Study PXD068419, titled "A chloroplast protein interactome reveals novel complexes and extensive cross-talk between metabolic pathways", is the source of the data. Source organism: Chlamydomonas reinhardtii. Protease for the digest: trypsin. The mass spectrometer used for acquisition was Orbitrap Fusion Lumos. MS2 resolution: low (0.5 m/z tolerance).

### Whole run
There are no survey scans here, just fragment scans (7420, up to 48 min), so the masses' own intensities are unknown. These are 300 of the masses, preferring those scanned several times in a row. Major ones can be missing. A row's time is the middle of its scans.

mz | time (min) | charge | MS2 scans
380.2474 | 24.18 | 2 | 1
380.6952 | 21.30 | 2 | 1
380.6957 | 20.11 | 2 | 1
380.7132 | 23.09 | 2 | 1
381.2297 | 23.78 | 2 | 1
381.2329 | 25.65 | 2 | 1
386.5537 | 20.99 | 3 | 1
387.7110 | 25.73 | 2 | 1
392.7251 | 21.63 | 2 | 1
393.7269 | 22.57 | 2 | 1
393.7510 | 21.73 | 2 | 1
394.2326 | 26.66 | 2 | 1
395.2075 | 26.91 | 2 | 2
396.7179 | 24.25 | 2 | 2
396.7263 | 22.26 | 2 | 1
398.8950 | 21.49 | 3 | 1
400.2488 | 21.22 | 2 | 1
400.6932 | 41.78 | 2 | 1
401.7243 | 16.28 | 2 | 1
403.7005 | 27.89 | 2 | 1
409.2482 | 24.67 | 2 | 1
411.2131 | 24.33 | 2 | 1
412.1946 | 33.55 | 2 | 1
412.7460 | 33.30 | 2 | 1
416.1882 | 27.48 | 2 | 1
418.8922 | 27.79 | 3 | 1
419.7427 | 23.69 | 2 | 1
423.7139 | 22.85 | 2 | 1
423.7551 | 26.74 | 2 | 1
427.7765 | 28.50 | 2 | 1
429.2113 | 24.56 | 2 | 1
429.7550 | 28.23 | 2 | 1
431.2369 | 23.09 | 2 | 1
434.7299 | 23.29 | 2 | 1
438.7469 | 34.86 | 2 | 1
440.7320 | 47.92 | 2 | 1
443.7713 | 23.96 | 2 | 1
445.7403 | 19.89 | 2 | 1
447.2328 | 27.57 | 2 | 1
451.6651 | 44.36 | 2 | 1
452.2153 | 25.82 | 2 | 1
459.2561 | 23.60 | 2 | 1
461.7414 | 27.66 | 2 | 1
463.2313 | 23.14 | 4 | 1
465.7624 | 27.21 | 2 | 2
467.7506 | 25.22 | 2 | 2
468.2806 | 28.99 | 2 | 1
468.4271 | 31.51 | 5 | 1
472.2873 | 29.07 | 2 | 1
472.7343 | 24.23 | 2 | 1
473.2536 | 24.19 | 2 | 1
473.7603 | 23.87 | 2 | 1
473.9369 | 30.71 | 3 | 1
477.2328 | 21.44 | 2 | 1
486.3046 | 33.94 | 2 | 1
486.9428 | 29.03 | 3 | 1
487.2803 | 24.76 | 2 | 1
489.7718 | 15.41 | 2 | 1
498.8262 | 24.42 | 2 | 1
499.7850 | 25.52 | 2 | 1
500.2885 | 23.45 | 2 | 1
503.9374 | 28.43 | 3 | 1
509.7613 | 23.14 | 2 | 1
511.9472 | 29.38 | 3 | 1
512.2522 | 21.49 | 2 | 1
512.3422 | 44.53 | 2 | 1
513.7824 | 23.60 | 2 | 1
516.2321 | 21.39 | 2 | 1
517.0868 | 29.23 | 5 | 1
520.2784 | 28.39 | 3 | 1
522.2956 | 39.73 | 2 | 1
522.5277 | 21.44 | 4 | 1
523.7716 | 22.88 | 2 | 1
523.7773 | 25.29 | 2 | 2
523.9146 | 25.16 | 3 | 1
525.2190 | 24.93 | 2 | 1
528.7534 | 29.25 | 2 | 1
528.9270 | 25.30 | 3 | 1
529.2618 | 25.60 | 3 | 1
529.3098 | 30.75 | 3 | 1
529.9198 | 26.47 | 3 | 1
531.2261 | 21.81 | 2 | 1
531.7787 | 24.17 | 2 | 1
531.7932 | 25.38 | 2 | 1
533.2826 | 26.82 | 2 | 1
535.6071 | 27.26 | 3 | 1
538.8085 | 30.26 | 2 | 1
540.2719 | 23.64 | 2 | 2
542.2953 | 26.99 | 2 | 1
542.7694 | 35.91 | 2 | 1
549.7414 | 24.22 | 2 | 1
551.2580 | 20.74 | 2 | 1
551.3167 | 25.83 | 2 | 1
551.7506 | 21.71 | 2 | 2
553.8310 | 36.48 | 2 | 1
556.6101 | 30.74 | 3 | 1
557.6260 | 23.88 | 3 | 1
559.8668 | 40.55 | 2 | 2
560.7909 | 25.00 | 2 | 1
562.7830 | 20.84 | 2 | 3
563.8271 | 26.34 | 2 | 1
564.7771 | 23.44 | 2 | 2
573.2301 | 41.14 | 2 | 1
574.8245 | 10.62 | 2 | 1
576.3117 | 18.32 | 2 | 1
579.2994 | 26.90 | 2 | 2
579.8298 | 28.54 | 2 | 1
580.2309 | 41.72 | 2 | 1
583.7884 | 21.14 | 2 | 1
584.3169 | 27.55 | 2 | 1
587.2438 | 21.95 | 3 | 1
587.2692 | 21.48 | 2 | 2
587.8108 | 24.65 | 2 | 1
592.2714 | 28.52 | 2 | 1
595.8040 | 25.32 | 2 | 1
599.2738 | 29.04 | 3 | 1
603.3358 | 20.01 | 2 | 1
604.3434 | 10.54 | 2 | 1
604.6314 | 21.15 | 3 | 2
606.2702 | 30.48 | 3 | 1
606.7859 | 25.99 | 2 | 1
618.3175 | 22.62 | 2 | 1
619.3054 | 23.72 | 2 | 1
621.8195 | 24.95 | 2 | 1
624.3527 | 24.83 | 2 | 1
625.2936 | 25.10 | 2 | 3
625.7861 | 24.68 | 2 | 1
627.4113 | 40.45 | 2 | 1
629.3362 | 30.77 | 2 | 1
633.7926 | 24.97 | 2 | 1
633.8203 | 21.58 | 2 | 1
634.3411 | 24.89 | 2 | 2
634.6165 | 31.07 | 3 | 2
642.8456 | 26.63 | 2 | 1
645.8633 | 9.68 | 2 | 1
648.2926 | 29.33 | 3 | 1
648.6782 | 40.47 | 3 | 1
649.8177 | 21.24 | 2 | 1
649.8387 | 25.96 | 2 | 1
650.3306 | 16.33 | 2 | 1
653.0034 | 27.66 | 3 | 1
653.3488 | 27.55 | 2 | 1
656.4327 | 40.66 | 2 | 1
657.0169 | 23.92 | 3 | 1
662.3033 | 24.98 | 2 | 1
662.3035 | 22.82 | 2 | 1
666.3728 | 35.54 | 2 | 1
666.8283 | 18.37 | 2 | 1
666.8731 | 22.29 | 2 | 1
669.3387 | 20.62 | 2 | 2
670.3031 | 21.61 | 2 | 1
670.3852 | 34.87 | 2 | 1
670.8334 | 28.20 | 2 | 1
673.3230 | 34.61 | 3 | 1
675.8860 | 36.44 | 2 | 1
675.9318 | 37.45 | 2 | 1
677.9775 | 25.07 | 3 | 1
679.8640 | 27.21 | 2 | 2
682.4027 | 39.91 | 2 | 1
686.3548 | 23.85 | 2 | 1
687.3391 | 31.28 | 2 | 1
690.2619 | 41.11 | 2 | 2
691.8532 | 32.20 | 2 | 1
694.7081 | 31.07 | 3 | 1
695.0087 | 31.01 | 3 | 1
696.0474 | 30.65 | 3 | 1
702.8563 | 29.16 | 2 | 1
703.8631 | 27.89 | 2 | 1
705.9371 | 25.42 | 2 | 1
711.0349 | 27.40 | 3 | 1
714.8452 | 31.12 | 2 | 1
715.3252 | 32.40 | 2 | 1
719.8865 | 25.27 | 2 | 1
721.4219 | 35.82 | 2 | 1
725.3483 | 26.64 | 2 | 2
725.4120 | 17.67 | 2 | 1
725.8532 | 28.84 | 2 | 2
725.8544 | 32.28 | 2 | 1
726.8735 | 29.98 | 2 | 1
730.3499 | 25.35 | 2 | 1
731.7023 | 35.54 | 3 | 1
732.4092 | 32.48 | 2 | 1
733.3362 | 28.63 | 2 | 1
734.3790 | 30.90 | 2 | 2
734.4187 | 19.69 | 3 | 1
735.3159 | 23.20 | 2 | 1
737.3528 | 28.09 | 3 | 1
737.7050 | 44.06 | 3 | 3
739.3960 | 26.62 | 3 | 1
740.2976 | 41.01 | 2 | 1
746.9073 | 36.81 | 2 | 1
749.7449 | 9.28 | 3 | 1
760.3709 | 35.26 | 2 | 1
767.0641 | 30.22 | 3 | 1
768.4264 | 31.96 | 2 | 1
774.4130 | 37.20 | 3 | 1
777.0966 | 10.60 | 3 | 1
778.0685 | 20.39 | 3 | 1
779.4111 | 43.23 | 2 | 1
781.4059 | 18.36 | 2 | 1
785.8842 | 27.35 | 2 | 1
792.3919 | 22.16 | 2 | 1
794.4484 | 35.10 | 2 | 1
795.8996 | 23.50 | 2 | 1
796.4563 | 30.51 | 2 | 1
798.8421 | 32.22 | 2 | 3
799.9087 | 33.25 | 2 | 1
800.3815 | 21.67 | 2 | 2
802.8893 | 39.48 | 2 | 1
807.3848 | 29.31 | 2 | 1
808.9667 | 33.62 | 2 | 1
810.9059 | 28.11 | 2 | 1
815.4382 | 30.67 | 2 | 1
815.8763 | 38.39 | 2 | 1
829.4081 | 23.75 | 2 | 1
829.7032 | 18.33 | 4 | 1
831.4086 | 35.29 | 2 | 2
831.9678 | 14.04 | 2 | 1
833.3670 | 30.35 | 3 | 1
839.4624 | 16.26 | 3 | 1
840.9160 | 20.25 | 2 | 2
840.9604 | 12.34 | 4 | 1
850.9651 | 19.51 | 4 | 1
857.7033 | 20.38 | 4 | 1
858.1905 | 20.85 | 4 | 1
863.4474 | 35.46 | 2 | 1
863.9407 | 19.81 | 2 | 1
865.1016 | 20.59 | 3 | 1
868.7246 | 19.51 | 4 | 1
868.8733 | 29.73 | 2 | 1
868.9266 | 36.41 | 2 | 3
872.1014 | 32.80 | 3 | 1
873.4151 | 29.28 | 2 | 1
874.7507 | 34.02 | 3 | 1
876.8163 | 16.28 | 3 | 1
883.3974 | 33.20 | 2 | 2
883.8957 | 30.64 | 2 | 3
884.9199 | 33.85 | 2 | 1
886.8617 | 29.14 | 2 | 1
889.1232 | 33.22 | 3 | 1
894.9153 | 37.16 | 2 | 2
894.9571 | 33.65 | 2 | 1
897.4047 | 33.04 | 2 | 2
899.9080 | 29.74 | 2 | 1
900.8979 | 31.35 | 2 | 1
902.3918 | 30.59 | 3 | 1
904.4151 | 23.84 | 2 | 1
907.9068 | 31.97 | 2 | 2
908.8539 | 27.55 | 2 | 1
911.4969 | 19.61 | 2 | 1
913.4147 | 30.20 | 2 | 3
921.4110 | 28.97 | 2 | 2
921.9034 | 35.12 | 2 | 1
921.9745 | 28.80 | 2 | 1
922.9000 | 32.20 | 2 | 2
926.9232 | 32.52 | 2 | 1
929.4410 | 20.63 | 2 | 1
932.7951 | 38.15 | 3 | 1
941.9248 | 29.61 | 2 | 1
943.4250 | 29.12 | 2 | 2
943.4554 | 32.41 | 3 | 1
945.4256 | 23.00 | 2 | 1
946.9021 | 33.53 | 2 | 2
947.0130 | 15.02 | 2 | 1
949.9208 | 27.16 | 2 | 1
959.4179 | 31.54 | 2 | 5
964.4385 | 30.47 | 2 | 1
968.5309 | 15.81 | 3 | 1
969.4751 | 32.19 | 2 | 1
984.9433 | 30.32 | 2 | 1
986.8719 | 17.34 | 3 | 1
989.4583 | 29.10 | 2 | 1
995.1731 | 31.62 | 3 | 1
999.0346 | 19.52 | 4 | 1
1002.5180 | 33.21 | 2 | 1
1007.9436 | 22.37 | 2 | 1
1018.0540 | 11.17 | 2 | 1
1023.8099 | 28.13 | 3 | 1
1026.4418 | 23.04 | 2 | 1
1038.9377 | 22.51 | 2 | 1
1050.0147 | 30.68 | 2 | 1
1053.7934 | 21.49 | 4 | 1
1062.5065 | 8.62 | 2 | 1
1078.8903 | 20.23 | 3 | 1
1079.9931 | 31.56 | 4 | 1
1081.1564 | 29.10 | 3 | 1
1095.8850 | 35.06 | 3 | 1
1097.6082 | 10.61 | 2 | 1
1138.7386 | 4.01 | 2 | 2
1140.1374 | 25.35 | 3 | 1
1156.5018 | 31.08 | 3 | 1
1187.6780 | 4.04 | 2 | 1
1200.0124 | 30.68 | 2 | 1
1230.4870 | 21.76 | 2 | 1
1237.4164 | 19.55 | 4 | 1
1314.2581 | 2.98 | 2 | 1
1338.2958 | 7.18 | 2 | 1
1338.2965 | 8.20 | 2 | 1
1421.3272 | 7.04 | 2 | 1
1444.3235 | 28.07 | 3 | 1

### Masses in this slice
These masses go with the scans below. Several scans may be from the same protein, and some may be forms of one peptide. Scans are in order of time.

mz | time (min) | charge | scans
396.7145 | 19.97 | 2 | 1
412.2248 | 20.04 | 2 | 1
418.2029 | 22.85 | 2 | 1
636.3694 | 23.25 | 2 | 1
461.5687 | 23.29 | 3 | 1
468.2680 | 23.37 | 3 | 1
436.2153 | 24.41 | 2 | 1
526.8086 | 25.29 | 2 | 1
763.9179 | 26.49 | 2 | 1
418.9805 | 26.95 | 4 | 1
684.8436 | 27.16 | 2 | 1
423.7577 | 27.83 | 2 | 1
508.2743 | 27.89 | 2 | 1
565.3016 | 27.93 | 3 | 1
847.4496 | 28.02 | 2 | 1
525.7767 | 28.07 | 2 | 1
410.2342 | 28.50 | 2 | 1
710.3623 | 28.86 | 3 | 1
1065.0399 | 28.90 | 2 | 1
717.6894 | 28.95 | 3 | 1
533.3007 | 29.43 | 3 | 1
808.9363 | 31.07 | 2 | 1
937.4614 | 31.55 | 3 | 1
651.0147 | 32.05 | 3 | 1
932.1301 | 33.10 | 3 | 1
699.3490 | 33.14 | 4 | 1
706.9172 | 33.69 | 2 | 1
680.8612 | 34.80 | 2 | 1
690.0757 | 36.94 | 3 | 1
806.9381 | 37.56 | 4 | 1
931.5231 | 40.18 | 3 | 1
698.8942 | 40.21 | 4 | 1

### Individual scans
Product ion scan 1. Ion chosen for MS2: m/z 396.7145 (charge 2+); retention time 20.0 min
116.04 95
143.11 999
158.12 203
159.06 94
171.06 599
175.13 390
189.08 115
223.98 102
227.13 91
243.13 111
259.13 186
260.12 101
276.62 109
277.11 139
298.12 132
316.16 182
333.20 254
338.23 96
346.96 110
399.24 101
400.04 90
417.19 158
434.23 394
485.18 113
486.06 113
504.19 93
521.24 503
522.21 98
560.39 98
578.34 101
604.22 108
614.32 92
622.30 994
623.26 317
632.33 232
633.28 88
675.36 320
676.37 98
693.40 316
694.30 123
Fragment assignments: a2 at 143.11; y6 at 622.30; b2 at 171.06; y5 at 521.24; y4 at 434.23; y1 at 175.13; y6 M+1 at 623.26; y7 at 693.40; y3 at 333.20; y1-NH3 at 158.12; y2-NH3 at 259.13; y3-NH3 at 316.16; y4-NH3 at 417.19; y7 M+1 at 694.30; y5 M+1 at 522.21
Sequence: VATSTGTR [secure]
From: Chlorophyll a-b binding protein CP29 (Lhcb4, Q93WD2)

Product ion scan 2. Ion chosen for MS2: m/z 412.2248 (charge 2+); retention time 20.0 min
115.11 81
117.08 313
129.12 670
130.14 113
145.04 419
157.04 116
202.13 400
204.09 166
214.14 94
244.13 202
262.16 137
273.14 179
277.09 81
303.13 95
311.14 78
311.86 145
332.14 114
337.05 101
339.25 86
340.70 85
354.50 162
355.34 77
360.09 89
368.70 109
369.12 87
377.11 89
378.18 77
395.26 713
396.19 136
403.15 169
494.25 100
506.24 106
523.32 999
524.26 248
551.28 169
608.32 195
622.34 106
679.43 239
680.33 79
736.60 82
Fragment assignments: y4 at 523.32; y1-H2O at 129.12; b2 at 145.04; b3 at 202.13; a2 at 117.08; y4 M+1 at 524.26; y6 at 679.43; a4 at 273.14; prec-H2O++ at 403.15; y5++ at 311.86; y4++ at 262.16; y7++ at 368.70; y5 at 622.34; y2 at 303.13; y6 M+1 at 680.33
Sequence: SGGVGYRK [secure]
From: Chlorophyll a-b binding protein CP29 (Lhcb4, Q93WD2)

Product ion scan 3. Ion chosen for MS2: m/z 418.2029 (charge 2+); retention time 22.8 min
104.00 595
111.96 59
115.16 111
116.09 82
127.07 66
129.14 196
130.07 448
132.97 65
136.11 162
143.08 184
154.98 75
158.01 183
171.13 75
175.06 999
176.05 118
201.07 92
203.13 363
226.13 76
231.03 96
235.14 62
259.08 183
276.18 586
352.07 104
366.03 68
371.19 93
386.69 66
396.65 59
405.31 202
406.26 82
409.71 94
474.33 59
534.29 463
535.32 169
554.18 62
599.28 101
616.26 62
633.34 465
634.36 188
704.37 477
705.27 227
Fragment assignments: a2 or y1 at 175.06; y2 at 276.18; y6 at 704.37; y5 at 633.34; y4 at 534.29; b2 at 203.13; y6 M+1 at 705.27; y3 at 405.31; y5 M+1 at 634.36; y4 M+1 at 535.32; y5-NH3 at 616.26
Sequence: MAVEETR [secure]
From: alcohol dehydrogenase (CHLRE_17g746997v5, A8JI07)

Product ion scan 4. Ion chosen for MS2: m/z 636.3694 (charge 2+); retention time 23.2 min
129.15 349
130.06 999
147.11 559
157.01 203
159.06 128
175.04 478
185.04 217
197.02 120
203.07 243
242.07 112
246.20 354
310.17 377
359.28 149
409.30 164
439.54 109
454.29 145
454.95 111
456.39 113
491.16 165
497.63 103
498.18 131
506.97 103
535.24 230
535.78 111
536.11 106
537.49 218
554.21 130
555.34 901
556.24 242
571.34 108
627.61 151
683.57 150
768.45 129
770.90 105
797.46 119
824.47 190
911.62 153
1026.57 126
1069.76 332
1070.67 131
Fragment assignments: y1-NH3 at 130.06; y5 at 555.34; y1 at 147.11; a2 at 175.04; y2 at 246.20; y1-H2O at 129.15; y10 at 1069.76; b2 at 203.07; y5 M+1 at 556.24; y10++ at 535.24; b2-H2O at 185.04; y8 at 911.62; prec-H2O++ at 627.61; y6 at 683.57; y3 at 359.28; y10 M+1 at 1070.67; b10 at 1026.57; y7 at 797.46; y8++ at 456.39; b3-H2O at 242.07; b6-H2O at 571.34; y9++ at 506.97
Sequence: TTGTNNKPVLVK [secure]
From: Uncharacterized protein (CHLRE_05g240300v5, A0A2K3DT54)

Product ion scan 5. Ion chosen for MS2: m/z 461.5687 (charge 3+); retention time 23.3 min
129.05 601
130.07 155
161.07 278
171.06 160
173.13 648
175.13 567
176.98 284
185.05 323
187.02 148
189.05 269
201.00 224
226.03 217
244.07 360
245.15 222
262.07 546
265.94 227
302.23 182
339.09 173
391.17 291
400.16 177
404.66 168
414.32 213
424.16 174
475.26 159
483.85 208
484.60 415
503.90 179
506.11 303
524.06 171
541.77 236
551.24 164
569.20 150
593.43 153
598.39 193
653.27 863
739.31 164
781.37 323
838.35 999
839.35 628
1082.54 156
Fragment assignments: y7 at 838.35; y5 at 653.27; y7 M+1 at 839.35; y1 at 175.13; y2 at 262.07; y6 at 781.37; y4 at 506.11; y3 at 391.17; a2 at 161.07; b2 at 189.05; y8++ at 483.85; b3 at 302.23; b2-H2O at 171.06
Sequence: TSLDKGKFDESR [secure]
From: Uncharacterized protein (CHLRE_06g294950v5, A0A2K3DQI2)

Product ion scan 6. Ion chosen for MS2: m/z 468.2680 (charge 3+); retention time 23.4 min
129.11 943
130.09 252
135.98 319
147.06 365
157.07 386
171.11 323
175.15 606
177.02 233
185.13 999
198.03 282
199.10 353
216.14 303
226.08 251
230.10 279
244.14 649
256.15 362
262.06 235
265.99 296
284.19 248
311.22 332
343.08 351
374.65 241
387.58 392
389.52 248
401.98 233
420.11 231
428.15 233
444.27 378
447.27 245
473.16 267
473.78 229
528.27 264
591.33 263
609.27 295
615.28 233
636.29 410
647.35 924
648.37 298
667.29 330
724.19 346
Fragment assignments: a2 at 185.13; y1-H2O at 129.11; y6 at 647.35; y2 at 244.14; y1 at 147.06; y6 M+1 at 648.37; y4 at 473.16; y2-H2O at 226.08; b4 at 428.15
Sequence: VLQSSQISSTKPK [secure]
From: DNA-directed RNA polymerase subunit beta'' (rpoC2, Q7PCJ6)

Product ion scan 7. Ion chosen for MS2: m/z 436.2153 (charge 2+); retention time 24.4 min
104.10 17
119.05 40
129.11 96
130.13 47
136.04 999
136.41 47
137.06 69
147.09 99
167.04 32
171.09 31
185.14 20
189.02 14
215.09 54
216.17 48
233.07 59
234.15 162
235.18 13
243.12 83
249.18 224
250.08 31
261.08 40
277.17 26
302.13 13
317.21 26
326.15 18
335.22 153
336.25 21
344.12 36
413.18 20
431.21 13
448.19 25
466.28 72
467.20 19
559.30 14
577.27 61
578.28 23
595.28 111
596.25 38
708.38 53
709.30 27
Fragment assignments: a2 at 249.18; y2 at 234.15; y3 at 335.22; y5 at 595.28; y1 at 147.09; y1-H2O at 129.11; y4 at 466.28; y5-H2O at 577.27; y6 at 708.38; y5 M+1 at 596.25; y6 M+1 at 709.30; y3-H2O at 317.21; b2 at 277.17; y4-H2O at 448.19; y4 M+1 at 467.20; immonium M at 104.10
Sequence: YLEMTSK [secure]
From: Rhodanese domain-containing protein (CHLRE_05g247450v5, A0A2K3DS48)

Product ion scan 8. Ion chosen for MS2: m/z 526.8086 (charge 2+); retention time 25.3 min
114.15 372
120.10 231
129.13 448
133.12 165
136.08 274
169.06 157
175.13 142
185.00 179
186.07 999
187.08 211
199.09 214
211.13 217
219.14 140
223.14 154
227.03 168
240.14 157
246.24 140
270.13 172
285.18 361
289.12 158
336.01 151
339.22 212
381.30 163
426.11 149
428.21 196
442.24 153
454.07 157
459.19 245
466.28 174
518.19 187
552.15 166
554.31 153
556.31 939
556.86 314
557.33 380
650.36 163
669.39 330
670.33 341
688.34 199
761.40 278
Fragment assignments: b2 at 186.07; y6 at 556.31; y1-H2O at 129.13; b3 at 285.18; y7 at 669.39; b8-NH3 at 761.40; y5 at 459.19; b2-NH3 at 169.06; y5-NH3 at 442.24
Sequence: ANVVLPPSAGK [probable]
From: Uncharacterized protein (CHLRE_05g240300v5, A0A2K3DT54)

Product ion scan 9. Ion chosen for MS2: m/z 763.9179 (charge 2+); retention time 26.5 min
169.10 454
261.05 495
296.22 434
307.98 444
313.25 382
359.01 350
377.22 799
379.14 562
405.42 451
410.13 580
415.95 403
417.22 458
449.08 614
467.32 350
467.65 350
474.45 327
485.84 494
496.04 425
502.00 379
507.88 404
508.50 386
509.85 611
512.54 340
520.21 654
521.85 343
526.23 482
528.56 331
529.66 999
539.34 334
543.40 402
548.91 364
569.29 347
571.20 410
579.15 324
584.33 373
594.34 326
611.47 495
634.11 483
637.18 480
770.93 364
Fragment assignments: y3 at 261.05; y5 at 417.22; b3 at 313.25
Sequence: QLAAATAGGGGAALGVGGK [uncertain]
From: PHD-type domain-containing protein (CHLRE_12g492200v5, A0A2K3D1W7), if the peptide is right

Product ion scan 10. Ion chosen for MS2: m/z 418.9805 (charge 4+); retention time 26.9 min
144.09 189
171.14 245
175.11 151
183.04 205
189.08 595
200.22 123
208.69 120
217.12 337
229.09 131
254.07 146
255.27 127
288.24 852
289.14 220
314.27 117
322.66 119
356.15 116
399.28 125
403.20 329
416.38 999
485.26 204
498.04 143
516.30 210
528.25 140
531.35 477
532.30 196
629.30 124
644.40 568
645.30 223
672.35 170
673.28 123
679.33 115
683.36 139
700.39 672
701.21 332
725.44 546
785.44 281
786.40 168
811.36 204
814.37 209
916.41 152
Fragment assignments: y3 at 416.38; b3 at 288.24; a2 at 189.08; y5 at 644.40; y4 at 531.35; b2 at 217.12; y5 M+1 at 645.30; y4 M+1 at 532.30; b9 at 916.41; b12++ or y11++ at 629.30; y3++ or b4++ at 208.69; b6++ or y5++ at 322.66
Sequence: SEAQRAESGILDLRK [secure]
From: Rhodanese domain-containing protein (CHLRE_05g247450v5, A0A2K3DS48)

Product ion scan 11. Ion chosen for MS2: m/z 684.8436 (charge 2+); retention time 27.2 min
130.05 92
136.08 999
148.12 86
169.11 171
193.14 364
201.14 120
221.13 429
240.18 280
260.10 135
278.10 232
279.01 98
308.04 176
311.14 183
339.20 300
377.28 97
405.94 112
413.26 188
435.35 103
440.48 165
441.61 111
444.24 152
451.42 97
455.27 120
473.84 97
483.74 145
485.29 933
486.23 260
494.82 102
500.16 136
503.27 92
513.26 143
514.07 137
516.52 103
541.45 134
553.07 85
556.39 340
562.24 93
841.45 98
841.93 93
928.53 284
Fragment assignments: y5 at 485.29; b2 at 221.13; a2 at 193.14; y6 at 556.39; y10 at 928.53; y5 M+1 at 486.23; b3 at 278.10; a4 at 413.26; a5 at 500.16; b3-H2O at 260.10; y9 at 841.45; y1-NH3 at 130.05
Sequence: YGGYSGDLAPAAVK [probable]
From: Rhodanese domain-containing protein (CHLRE_05g247450v5, A0A2K3DS48)

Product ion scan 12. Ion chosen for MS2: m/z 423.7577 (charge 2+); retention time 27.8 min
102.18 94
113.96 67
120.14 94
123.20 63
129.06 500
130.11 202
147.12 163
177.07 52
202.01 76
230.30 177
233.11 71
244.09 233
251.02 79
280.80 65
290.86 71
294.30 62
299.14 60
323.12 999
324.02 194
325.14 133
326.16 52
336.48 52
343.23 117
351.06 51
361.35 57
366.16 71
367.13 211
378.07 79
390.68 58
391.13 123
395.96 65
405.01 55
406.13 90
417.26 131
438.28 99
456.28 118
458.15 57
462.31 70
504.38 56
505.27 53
Fragment assignments: y1-H2O at 129.06; y2 at 244.09; y6++ at 367.13; y1 at 147.12; y3 at 391.13; b4 at 456.28; b3 at 343.23; b4-H2O at 438.28; immonium F at 120.14; b1 at 113.96; y4 at 504.38
Sequence: [Acetyl]-ATKLFPK [secure]
From: Photosystem I P700 chlorophyll a apoprotein A2 (psaB, P09144)

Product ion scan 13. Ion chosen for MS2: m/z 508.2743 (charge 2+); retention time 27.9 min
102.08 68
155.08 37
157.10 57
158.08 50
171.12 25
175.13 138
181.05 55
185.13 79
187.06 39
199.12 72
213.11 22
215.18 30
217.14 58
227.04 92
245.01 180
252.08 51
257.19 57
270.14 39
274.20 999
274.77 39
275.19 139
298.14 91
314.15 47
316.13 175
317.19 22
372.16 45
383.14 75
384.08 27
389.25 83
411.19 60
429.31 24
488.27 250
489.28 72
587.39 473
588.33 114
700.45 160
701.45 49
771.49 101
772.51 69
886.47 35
Fragment assignments: y2 at 274.20; y5 at 587.39; y4 at 488.27; b2 at 245.01; b3 at 316.13; y6 at 700.45; y1 at 175.13; y5 M+1 at 588.33; y7 at 771.49; b2-H2O at 227.04; b3-H2O at 298.14; y3 at 389.25; y4 M+1 at 489.28; a1 at 102.08; b4-H2O at 411.19; a2 at 217.14; y2-NH3 at 257.19; y1-H2O at 157.10; y6 M+1 at 701.45; y3-NH3 at 372.16; y8 at 886.47; b4 at 429.31
Sequence: EDALVVDVR [secure]
From: Rhodanese domain-containing protein (CHLRE_05g247450v5, A0A2K3DS48)

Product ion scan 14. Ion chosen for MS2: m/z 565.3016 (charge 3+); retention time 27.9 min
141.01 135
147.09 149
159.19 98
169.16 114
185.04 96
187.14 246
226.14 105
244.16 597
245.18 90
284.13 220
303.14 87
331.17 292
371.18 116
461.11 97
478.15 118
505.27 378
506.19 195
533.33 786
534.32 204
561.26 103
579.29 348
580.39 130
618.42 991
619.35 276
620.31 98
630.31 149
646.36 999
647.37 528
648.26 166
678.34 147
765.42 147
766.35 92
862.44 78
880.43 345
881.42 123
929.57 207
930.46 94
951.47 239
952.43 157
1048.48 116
Fragment assignments: b6 at 646.36; b5 at 533.33; y2 at 244.16; b6 M+1 at 647.37; a5 or y15-H2O+++ at 505.27; y5 at 579.29; y8 at 880.43; y3 at 331.17; y9 at 951.47; b9 at 929.57; b5 M+1 at 534.32; y9 M+1 at 952.43; y1 at 147.09; y7 at 765.42; y6 at 678.34; y5 M+1 at 580.39; y8 M+1 at 881.42; y4 at 478.15; y10 at 1048.48; y2-H2O at 226.14; y5-H2O at 561.26; b9 M+1 at 930.46; y7 M+1 at 766.35; b2-NH3 at 303.14; y8-H2O at 862.44
Sequence: YRAAALPADSVTFSPK [secure]
From: Rhodanese domain-containing protein (CHLRE_05g247450v5, A0A2K3DS48)

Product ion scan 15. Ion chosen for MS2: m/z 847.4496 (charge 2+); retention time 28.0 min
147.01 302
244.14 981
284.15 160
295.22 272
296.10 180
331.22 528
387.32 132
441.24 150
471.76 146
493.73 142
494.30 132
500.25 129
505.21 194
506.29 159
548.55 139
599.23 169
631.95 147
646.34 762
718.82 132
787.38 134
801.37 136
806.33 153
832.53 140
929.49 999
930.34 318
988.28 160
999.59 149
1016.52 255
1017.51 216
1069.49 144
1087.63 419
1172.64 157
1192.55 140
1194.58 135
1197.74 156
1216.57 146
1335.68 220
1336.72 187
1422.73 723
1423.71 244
Same neutral mass as scan 14, at another charge and at about the same time. Recurring here: that scan's b6, b9, y1, y2 and y3.
Fragment assignments: b9 at 929.49; y2 at 244.14; b6 at 646.34; a14 at 1422.73; y3 at 331.22; b9 M+1 at 930.34; y1 at 147.01; b10 at 1016.52; a13 at 1335.68; a5 at 505.21; b12 at 1216.57
Sequence: YRAAALPADSVTFSPK [probable]
From: Rhodanese domain-containing protein (CHLRE_05g247450v5, A0A2K3DS48)

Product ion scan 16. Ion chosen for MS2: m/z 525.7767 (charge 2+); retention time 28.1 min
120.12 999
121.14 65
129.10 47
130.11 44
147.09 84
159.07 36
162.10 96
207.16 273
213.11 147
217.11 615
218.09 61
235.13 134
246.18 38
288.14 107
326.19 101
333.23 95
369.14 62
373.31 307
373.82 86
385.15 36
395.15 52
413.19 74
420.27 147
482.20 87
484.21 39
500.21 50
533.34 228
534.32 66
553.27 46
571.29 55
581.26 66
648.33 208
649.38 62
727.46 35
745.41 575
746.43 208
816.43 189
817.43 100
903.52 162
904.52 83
Fragment assignments: b2-H2O at 217.11; y7 at 745.41; y7++ at 373.31; a2 at 207.16; y5 at 533.34; y7 M+1 at 746.43; y6 at 648.33; y8 at 816.43; y9 at 903.52; y4 at 420.27; b2 at 235.13; b3-H2O at 288.14; y8 M+1 at 817.43; y3 at 333.23; y1 at 147.09; y5 M+1 at 534.32; y6 M+1 at 649.38; b5-H2O at 500.21; y1-H2O at 129.10; y2 at 246.18; b4-H2O at 385.15; y7-H2O at 727.46
Sequence: FSAPDLSSVK [secure]
From: Rhodanese domain-containing protein (CHLRE_05g247450v5, A0A2K3DS48)

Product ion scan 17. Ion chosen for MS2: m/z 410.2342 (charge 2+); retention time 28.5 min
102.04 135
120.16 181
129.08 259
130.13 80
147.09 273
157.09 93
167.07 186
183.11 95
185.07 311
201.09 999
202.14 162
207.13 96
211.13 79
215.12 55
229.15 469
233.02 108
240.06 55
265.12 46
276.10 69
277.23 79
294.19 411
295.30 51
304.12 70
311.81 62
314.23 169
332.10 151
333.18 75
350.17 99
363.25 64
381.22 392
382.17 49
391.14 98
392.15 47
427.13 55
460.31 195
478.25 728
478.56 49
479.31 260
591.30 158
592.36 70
Fragment assignments: a2 at 201.09; y4 at 478.25; b2 at 229.15; y2 at 294.19; y3 at 381.22; y1 at 147.09; y1-H2O at 129.08; y4-H2O at 460.31; immonium F at 120.16; a3 at 314.23; y5 at 591.30; b2-H2O at 211.13; y2-NH3 at 277.23; y5 M+1 at 592.36; y2-H2O at 276.10; y3-H2O at 363.25; y3 M+1 at 382.17
Sequence: VEIPSFK [secure]
From: Rhodanese domain-containing protein (CHLRE_05g247450v5, A0A2K3DS48)

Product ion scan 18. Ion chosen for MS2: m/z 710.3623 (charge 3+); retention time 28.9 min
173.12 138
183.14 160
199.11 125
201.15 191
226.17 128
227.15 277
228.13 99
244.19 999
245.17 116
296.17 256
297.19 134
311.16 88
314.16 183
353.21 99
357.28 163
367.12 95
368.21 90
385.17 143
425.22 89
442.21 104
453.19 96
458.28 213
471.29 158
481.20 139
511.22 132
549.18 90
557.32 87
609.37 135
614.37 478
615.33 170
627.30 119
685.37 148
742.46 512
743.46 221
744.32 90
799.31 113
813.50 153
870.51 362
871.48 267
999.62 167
Fragment assignments: y2 at 244.19; y8 at 742.46; y6 at 614.37; y10 at 870.51; y2-NH3 at 227.15; b3-H2O at 296.17; y8 M+1 at 743.46; y4 at 458.28; b2 at 201.15; b3 at 314.16; y6 M+1 at 615.33; y11 at 999.62; y3 at 357.28; b2-H2O at 183.14; y9 at 813.50; y7 or b16-H2O++ at 685.37; a2 at 173.12; b6-H2O at 609.37; y2-H2O at 226.17; b6 at 627.30; y5 at 557.32
Sequence: ISLPESAGSGSGSEGAGAGVTLPK [secure]
From: Rhodanese domain-containing protein (CHLRE_05g247450v5, A0A2K3DS48)

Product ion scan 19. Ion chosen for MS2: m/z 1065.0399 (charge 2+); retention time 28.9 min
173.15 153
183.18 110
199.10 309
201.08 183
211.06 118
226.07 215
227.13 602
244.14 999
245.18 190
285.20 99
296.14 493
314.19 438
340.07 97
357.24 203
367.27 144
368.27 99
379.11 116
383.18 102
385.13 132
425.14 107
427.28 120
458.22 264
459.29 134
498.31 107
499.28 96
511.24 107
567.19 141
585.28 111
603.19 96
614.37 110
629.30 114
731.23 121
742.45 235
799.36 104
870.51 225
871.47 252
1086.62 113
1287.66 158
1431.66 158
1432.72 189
Same neutral mass as scan 18, at another charge and at about the same time. Shared peaks include that scan's b2, b3, y2, y3, y4, y6, y8 and y10.
Fragment assignments: y2 at 244.14; y2-NH3 at 227.13; b3-H2O at 296.14; b3 at 314.19; y4 at 458.22; a10 at 871.47; y8 at 742.45; y10 at 870.51; y2-H2O at 226.07; y3 at 357.24; b2 at 201.08; y15 at 1287.66; y17 at 1431.66; a2 at 173.15; y12 at 1086.62; y6 at 614.37; b2-H2O at 183.18; a4 at 383.18
Sequence: ISLPESAGSGSGSEGAGAGVTLPK [probable]
From: Rhodanese domain-containing protein (CHLRE_05g247450v5, A0A2K3DS48)

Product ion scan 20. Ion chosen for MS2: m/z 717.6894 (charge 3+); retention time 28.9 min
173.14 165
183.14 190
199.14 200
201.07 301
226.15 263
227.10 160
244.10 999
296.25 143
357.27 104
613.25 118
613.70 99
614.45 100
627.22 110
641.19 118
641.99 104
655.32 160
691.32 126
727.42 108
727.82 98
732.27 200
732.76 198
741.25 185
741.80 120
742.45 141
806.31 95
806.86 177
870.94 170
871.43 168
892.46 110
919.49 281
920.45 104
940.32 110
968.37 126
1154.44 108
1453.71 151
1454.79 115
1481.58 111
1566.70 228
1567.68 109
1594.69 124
Relative to scan 19, the neutral mass is about 21.98 Da heavier. Shared peaks include scan 19's b2, y2, y3 and y8. Shifted by that mass: scan 19's y17 to 1453.71.
Fragment assignments: y2 at 244.10; b2 at 201.07; y21++ at 919.49; y2-H2O at 226.15; b2-H2O at 183.14; y19++ at 806.86; y20++ at 870.94; a2 at 173.14; y15++ at 655.32; y17 at 1453.71; b3-H2O at 296.25; y8 at 742.45; b11-H2O at 968.37; b19 at 1594.69; b14++ at 641.19; y17 M+1 at 1454.79; b6 or y14++ at 627.22; y3 at 357.27; y17++ at 727.82
Sequence: ISLPESAGSGSGSEGAGAGVTLPK plus a sodium ion in place of a proton (+21.982 Da), site not determined [probable]
From: Rhodanese domain-containing protein (CHLRE_05g247450v5, A0A2K3DS48)

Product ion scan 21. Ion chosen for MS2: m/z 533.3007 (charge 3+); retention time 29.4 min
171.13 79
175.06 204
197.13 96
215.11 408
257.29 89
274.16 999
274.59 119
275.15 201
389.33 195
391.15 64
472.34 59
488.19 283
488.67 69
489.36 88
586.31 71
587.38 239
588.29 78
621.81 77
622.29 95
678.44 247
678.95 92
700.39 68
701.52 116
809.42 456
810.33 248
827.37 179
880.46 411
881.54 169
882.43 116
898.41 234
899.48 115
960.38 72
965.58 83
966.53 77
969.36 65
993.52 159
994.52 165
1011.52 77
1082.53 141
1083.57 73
Against scan 13, the neutral mass is about 582.35 Da heavier. The peaks in common include scan 13's y1, y2, y3, y4, y5 and y6. Moved by the same mass: scan 13's b2 to 827.37 (b7 here), b3 to 898.41 (b8 here), b4 to 1011.52 (b9 here).
Fragment assignments: y2 at 274.16; b7-H2O at 809.42; b8-H2O at 880.46; a2 at 215.11; y4 at 488.19; b7-H2O M+1 at 810.33; y12++ at 678.44; y5 at 587.38; b8 at 898.41; y1 at 175.06; y3 at 389.33; b7 at 827.37; b8-H2O M+1 at 881.54; b9-NH3 at 994.52; b9-H2O at 993.52; b8 M+1 at 899.48; y11++ at 622.29; y5 M+1 at 588.29; b9 at 1011.52; y10++ at 586.31; y6 at 700.39; y10+++ at 391.15
Sequence: ELLAREDALVVDVR [secure]
From: Rhodanese domain-containing protein (CHLRE_05g247450v5, A0A2K3DS48)

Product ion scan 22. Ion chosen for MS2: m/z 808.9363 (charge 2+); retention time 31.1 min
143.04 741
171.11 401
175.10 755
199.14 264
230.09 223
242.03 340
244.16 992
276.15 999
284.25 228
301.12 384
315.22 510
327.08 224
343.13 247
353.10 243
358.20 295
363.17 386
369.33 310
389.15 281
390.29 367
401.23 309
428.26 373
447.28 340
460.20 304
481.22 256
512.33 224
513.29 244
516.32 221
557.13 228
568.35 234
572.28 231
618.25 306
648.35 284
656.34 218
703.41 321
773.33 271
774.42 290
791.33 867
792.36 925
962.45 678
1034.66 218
Fragment assignments: y2 at 244.16; a2 at 143.04; y9 at 962.45; y3 at 315.22; b2 at 171.11; y4 at 428.26; y6 at 703.41; b6 at 513.29; b3 at 284.25
Sequence: GLLGGDAATGTFQLAPK [secure]
From: Uncharacterized protein (CHLRE_01g013700v5, A8HPF4)

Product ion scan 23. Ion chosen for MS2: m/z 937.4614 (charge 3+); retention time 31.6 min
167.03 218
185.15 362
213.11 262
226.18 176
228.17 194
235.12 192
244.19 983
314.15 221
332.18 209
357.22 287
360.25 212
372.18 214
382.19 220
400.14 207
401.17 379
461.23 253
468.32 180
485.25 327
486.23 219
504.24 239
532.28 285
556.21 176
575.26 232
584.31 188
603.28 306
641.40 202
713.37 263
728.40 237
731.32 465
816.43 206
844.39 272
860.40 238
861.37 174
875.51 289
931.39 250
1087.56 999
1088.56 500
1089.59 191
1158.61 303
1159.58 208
Fragment assignments: y10 or b11 at 1087.56; y2 at 244.19; y4 at 485.25; b12 at 1158.61; y8 at 875.51; y3 at 357.22; prec-H2O+++ at 931.39; y7 at 728.40; b7++ at 314.15; b4 at 382.19; b12 M+1 at 1159.58; y6 at 641.40; b2 at 228.17; b5++ at 235.12; y5 at 584.31; y4-NH3 at 468.32; b6 at 556.21; y2-H2O at 226.18
Sequence: VKPGSSAPSFEAPSFSM[Oxidation]PDFSGVQLPK [secure]
From: Rhodanese domain-containing protein (CHLRE_05g247450v5, A0A2K3DS48)

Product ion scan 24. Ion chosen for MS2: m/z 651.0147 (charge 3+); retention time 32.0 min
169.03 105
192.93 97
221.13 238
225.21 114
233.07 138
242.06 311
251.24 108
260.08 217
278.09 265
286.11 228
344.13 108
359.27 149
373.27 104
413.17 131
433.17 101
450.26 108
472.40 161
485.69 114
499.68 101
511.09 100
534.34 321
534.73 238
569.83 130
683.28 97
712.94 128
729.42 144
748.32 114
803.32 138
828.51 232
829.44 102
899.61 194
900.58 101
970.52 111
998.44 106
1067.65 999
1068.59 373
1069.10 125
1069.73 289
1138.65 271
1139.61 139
Relative to scan 11, the neutral mass is about 582.35 Da heavier. Shared peaks include that scan's b2 and b3. Shifted by that mass: scan 11's y5 to 1067.65 (y10 here), y6 to 1138.65 (y11 here).
Fragment assignments: y10 at 1067.65; y10 M+1 at 1068.59; y10++ at 534.34; y11 at 1138.65; b3 at 278.09; b2 at 221.13; y7 at 828.51; b3-H2O at 260.08; y8 at 899.61; y4 at 472.40; y3 at 359.27; y6 at 729.42; y11 M+1 at 1139.61; a4 at 413.17; y11++ at 569.83; y9++ at 485.69; y9 at 970.52; y8++ or y13-H2O+++ at 450.26; y7 M+1 at 829.44; y8 M+1 at 900.58
Sequence: YGGYSGDLAPAAVKELLAR [secure]
From: Rhodanese domain-containing protein (CHLRE_05g247450v5, A0A2K3DS48)

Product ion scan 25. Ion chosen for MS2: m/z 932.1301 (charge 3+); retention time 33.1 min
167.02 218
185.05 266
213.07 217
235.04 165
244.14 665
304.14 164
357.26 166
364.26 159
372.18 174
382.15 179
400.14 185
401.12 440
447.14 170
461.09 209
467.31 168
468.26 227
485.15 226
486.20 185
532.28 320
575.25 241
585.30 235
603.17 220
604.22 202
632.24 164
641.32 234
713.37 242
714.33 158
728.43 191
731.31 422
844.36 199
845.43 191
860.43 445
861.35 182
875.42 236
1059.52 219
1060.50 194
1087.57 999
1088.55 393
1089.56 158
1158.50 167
Against scan 23, the neutral mass is about 15.99 Da lighter. Shared peaks include scan 23's b5++, b12, y2, y3, y4, y6, y7 and y8.
Fragment assignments: y10 or b11 at 1087.57; y2 at 244.14; y8 at 875.42; y6 at 641.32; y4-NH3 at 468.26; y4 at 485.15; a11 at 1059.52; y7 at 728.43; b4 at 382.15; y4-H2O at 467.31; b12 at 1158.50; y3 at 357.26; b5++ at 235.04; b4-H2O at 364.26
Sequence: VKPGSSAPSFEAPSFSMPDFSGVQLPK [probable]
From: Rhodanese domain-containing protein (CHLRE_05g247450v5, A0A2K3DS48)

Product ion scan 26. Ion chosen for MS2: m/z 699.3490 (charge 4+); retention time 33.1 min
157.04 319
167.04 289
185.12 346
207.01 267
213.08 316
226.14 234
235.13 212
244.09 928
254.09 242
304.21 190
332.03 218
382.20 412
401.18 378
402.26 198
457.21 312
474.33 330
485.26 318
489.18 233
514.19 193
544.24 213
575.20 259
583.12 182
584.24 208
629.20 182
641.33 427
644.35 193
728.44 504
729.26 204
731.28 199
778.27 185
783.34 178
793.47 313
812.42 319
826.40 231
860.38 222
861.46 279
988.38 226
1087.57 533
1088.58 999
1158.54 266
Same neutral mass as scan 25, at another charge and at about the same time. Shared peaks include that scan's b4, b5++, b12, y2, y4, y6 and y7.
Fragment assignments: y2 at 244.09; y10 at 1087.57; y7 at 728.44; y6 at 641.33; b4 at 382.20; y4 at 485.26; b9-H2O at 793.47; b12 at 1158.54; y2-H2O at 226.14; b11++ or y10++ at 544.24; b5++ at 235.13; y5 at 584.24; y7 M+1 at 729.26
Sequence: VKPGSSAPSFEAPSFSMPDFSGVQLPK [probable]
From: Rhodanese domain-containing protein (CHLRE_05g247450v5, A0A2K3DS48)

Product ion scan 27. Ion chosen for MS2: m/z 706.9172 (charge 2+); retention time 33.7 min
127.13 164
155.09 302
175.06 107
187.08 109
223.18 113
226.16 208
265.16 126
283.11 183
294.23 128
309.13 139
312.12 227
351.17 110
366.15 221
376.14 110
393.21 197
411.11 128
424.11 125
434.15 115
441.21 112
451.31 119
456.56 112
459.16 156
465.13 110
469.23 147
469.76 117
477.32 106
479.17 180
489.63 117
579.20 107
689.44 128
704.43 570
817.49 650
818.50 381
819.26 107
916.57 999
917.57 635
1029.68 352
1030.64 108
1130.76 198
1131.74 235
Fragment assignments: y8 at 916.57; y7 at 817.49; y8 M+1 at 917.57; y6 at 704.43; y7 M+1 at 818.50; y9 at 1029.68; b2 at 155.09; b4-H2O at 366.15; y10 at 1130.76; y3 at 393.21; b3 at 283.11; b5-H2O at 479.17; a2 at 127.13; a5 at 469.23; b3-H2O at 265.16; y3-NH3 at 376.14; y9 M+1 at 1030.64; y1 at 175.06
Sequence: GPQTLVLPTIFAR [secure]
From: Uncharacterized protein (CHLRE_05g240300v5, A0A2K3DT54)

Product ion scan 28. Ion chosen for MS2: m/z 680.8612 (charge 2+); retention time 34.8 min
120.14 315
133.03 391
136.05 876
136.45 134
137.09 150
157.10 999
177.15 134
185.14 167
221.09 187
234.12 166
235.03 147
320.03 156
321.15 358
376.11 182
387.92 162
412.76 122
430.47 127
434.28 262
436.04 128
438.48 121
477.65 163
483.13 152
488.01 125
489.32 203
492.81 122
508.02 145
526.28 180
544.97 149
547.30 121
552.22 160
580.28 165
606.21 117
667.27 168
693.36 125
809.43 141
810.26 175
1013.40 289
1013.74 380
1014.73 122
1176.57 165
Fragment assignments: a2 at 157.10; immonium Y at 136.05; y9 at 1013.74; y3 at 321.15; immonium F at 120.14; y4 at 434.28; b6 at 667.27; b2 at 185.14; y2 at 234.12; y10 at 1176.57; b5 at 552.22; a3 at 320.03; y7 at 809.43; y9 M+1 at 1014.73; y5 at 547.30
Sequence: ALYGFDFLLSSK [secure]
From: Photosystem I P700 chlorophyll a apoprotein A2 (psaB, P09144)

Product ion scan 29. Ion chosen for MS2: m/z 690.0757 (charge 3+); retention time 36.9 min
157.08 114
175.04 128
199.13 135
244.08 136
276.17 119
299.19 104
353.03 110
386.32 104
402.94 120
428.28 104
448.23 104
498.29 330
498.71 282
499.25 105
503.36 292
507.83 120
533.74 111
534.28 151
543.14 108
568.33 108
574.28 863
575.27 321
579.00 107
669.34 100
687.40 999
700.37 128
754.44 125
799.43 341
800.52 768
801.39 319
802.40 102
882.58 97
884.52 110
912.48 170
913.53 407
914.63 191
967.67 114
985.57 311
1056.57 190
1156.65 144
Fragment assignments: y6 at 687.40; y5 at 574.28; y7 at 800.52; y8 at 913.53; b8 at 799.43; b10-H2O++ at 498.29; y5 M+1 at 575.27; y7 M+1 at 801.39; y4 at 503.36; y8 M+1 at 914.63; b9 at 912.48; y11 at 1156.65; b7 at 700.37; y1 at 175.04; y2 at 276.17; y1-H2O at 157.08; y9-NH3 at 967.67; b11-H2O++ at 533.74; a9 at 884.52; b11++ at 543.14; y11++ at 579.00; y6-H2O at 669.34
Sequence: ASDKQLGVLTAALLIANLTR [secure]
From: Rhodanese domain-containing protein (CHLRE_05g247450v5, A0A2K3DS48)

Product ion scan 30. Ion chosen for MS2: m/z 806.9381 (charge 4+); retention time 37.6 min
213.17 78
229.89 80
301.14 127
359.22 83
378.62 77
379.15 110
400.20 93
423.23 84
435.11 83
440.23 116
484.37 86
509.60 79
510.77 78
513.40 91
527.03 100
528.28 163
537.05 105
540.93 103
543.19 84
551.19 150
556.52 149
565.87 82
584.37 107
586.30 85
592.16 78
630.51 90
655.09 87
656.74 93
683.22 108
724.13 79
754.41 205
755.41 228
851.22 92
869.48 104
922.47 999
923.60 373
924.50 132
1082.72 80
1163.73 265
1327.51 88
Fragment assignments: y9 at 922.47; y9 M+1 at 923.60; y12 at 1163.73; y7 at 754.41; b7 at 528.28; b4 at 301.14; y4-H2O or b6-NH3 at 440.23; b5 at 400.20; y5 at 586.30; y3 at 359.22; y4++ at 229.89; b3-NH3 at 213.17
Sequence: ASAAVGASLEGVSAAVGSATAAVYGALPAPAQVLAR [probable]
From: Rhodanese domain-containing protein (CHLRE_05g247450v5, A0A2K3DS48)

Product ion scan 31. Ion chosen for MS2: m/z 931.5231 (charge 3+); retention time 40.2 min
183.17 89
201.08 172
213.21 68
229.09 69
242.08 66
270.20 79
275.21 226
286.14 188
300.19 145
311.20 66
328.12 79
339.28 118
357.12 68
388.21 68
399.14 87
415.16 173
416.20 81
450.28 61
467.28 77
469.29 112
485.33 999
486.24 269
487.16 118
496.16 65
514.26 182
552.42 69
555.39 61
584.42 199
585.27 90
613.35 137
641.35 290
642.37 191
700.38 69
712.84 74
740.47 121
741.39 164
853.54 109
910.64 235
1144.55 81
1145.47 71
Fragment assignments: y5 at 485.33; y7 at 641.35; y5 M+1 at 486.24; y10 at 910.64; y3 at 275.21; y6 at 584.42; b3 at 286.14; b5 at 514.26; b4 at 415.16; a2 or y2-NH3 at 201.08; b8 at 741.39; b6 at 613.35; y8 at 740.47; y9 at 853.54; y6 M+1 at 585.27; b12 at 1144.55; y5-H2O at 467.28; b12 M+1 at 1145.47; b15++ at 700.38; b2 at 229.09; y4 at 388.21; b5-H2O at 496.16
Sequence: DLGEVVGAFAANPASSLVLAGLVGVPLGAK [secure]
From: Rhodanese domain-containing protein (CHLRE_05g247450v5, A0A2K3DS48)

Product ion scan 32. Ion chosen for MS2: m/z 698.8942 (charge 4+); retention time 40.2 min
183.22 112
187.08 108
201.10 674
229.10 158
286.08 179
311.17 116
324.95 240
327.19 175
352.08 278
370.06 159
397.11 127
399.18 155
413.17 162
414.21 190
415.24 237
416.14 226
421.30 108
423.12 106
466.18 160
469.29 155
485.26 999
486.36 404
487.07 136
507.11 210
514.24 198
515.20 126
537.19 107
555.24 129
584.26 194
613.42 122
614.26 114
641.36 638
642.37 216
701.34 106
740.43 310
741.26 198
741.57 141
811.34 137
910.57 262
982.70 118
Same neutral mass as scan 31, in a different charge state and at about the same time. The peaks in common include that scan's b4, b5, b6, y5, y6, y7, y8 and y10.
Fragment assignments: y5 at 485.26; a2 at 201.10; y7 at 641.36; y5 M+1 at 486.36; y8 at 740.43; y10 at 910.57; b4 at 415.24; y7 M+1 at 642.37; b5 at 514.24; y6 at 584.26; b3 at 286.08; b2 at 229.10; b4-H2O at 397.11; b6 at 613.42
Sequence: DLGEVVGAFAANPASSLVLAGLVGVPLGAK [probable]
From: Rhodanese domain-containing protein (CHLRE_05g247450v5, A0A2K3DS48)

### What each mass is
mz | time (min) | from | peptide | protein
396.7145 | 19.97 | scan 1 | VATSTGTR | Lhcb4
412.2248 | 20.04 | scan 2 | SGGVGYRK | Lhcb4
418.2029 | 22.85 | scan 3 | MAVEETR | alcohol dehydrogenase (A8JI07)
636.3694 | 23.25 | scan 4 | TTGTNNKPVLVK | Uncharacterized protein (A0A2K3DT54)
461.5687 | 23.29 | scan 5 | TSLDKGKFDESR | Uncharacterized protein (A0A2K3DQI2)
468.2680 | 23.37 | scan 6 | VLQSSQISSTKPK | rpoC2
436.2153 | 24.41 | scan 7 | YLEMTSK | Rhodanese domain-containing protein (A0A2K3DS48)
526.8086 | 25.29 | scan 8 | ANVVLPPSAGK | Uncharacterized protein (A0A2K3DT54)
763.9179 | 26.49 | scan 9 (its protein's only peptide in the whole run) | QLAAATAGGGGAALGVGGK (uncertain) | PHD-type domain-containing protein (A0A2K3D1W7), if the peptide is right (rests on one peptide)
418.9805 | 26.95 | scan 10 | SEAQRAESGILDLRK | Rhodanese domain-containing protein (A0A2K3DS48)
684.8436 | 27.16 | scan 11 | YGGYSGDLAPAAVK | Rhodanese domain-containing protein (A0A2K3DS48)
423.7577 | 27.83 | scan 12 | [Acetyl]-ATKLFPK | psaB
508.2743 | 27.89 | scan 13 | EDALVVDVR | Rhodanese domain-containing protein (A0A2K3DS48)
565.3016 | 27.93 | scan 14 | YRAAALPADSVTFSPK | Rhodanese domain-containing protein (A0A2K3DS48)
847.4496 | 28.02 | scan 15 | YRAAALPADSVTFSPK | Rhodanese domain-containing protein (A0A2K3DS48)
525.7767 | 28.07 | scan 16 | FSAPDLSSVK | Rhodanese domain-containing protein (A0A2K3DS48)
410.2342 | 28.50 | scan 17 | VEIPSFK | Rhodanese domain-containing protein (A0A2K3DS48)
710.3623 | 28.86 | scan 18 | ISLPESAGSGSGSEGAGAGVTLPK | Rhodanese domain-containing protein (A0A2K3DS48)
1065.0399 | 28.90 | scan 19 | ISLPESAGSGSGSEGAGAGVTLPK | Rhodanese domain-containing protein (A0A2K3DS48)
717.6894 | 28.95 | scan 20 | ISLPESAGSGSGSEGAGAGVTLPK plus a sodium ion in place of a proton (+21.982 Da), site not determined | Rhodanese domain-containing protein (A0A2K3DS48)
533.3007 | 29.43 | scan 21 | ELLAREDALVVDVR | Rhodanese domain-containing protein (A0A2K3DS48)
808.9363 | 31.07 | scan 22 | GLLGGDAATGTFQLAPK | Uncharacterized protein (A8HPF4)
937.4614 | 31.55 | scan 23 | VKPGSSAPSFEAPSFSM[Oxidation]PDFSGVQLPK | Rhodanese domain-containing protein (A0A2K3DS48)
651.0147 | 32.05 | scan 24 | YGGYSGDLAPAAVKELLAR | Rhodanese domain-containing protein (A0A2K3DS48)
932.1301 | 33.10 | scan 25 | VKPGSSAPSFEAPSFSMPDFSGVQLPK | Rhodanese domain-containing protein (A0A2K3DS48)
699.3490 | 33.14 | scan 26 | VKPGSSAPSFEAPSFSMPDFSGVQLPK | Rhodanese domain-containing protein (A0A2K3DS48)
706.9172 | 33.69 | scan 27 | GPQTLVLPTIFAR | Uncharacterized protein (A0A2K3DT54)
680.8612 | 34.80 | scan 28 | ALYGFDFLLSSK | psaB
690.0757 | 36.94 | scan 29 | ASDKQLGVLTAALLIANLTR | Rhodanese domain-containing protein (A0A2K3DS48)
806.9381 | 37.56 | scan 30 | ASAAVGASLEGVSAAVGSATAAVYGALPAPAQVLAR | Rhodanese domain-containing protein (A0A2K3DS48)
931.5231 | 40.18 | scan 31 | DLGEVVGAFAANPASSLVLAGLVGVPLGAK | Rhodanese domain-containing protein (A0A2K3DS48)
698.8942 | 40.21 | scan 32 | DLGEVVGAFAANPASSLVLAGLVGVPLGAK | Rhodanese domain-containing protein (A0A2K3DS48)

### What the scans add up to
- Scans 1 and 2: 2 peptides of Chlorophyll a-b binding protein CP29 (Lhcb4, Q93WD2). These scans cover residues 31-46 of its 280 residues.
- Scans 4, 8 and 27: 3 peptides of Uncharacterized protein (CHLRE_05g240300v5, A0A2K3DT54). These scans cover residues 66-101 of its 128 residues.
- Scans 7, 10, 11, 13, 14, 15, 16, 17, 18, 19, 20, 21, 23, 24, 25, 26, 29, 30, 31 and 32: 14 peptides of Rhodanese domain-containing protein (CHLRE_05g247450v5, A0A2K3DS48). These scans cover residues 188-194, 198-234, 240-270, 376-441, 447-489, 493-508 and 514-533 of its 891 residues.
- Scans 12 and 28: 2 peptides of Photosystem I P700 chlorophyll a apoprotein A2 (psaB, P09144). These scans cover residues 2-8 and 471-482 of its 735 residues.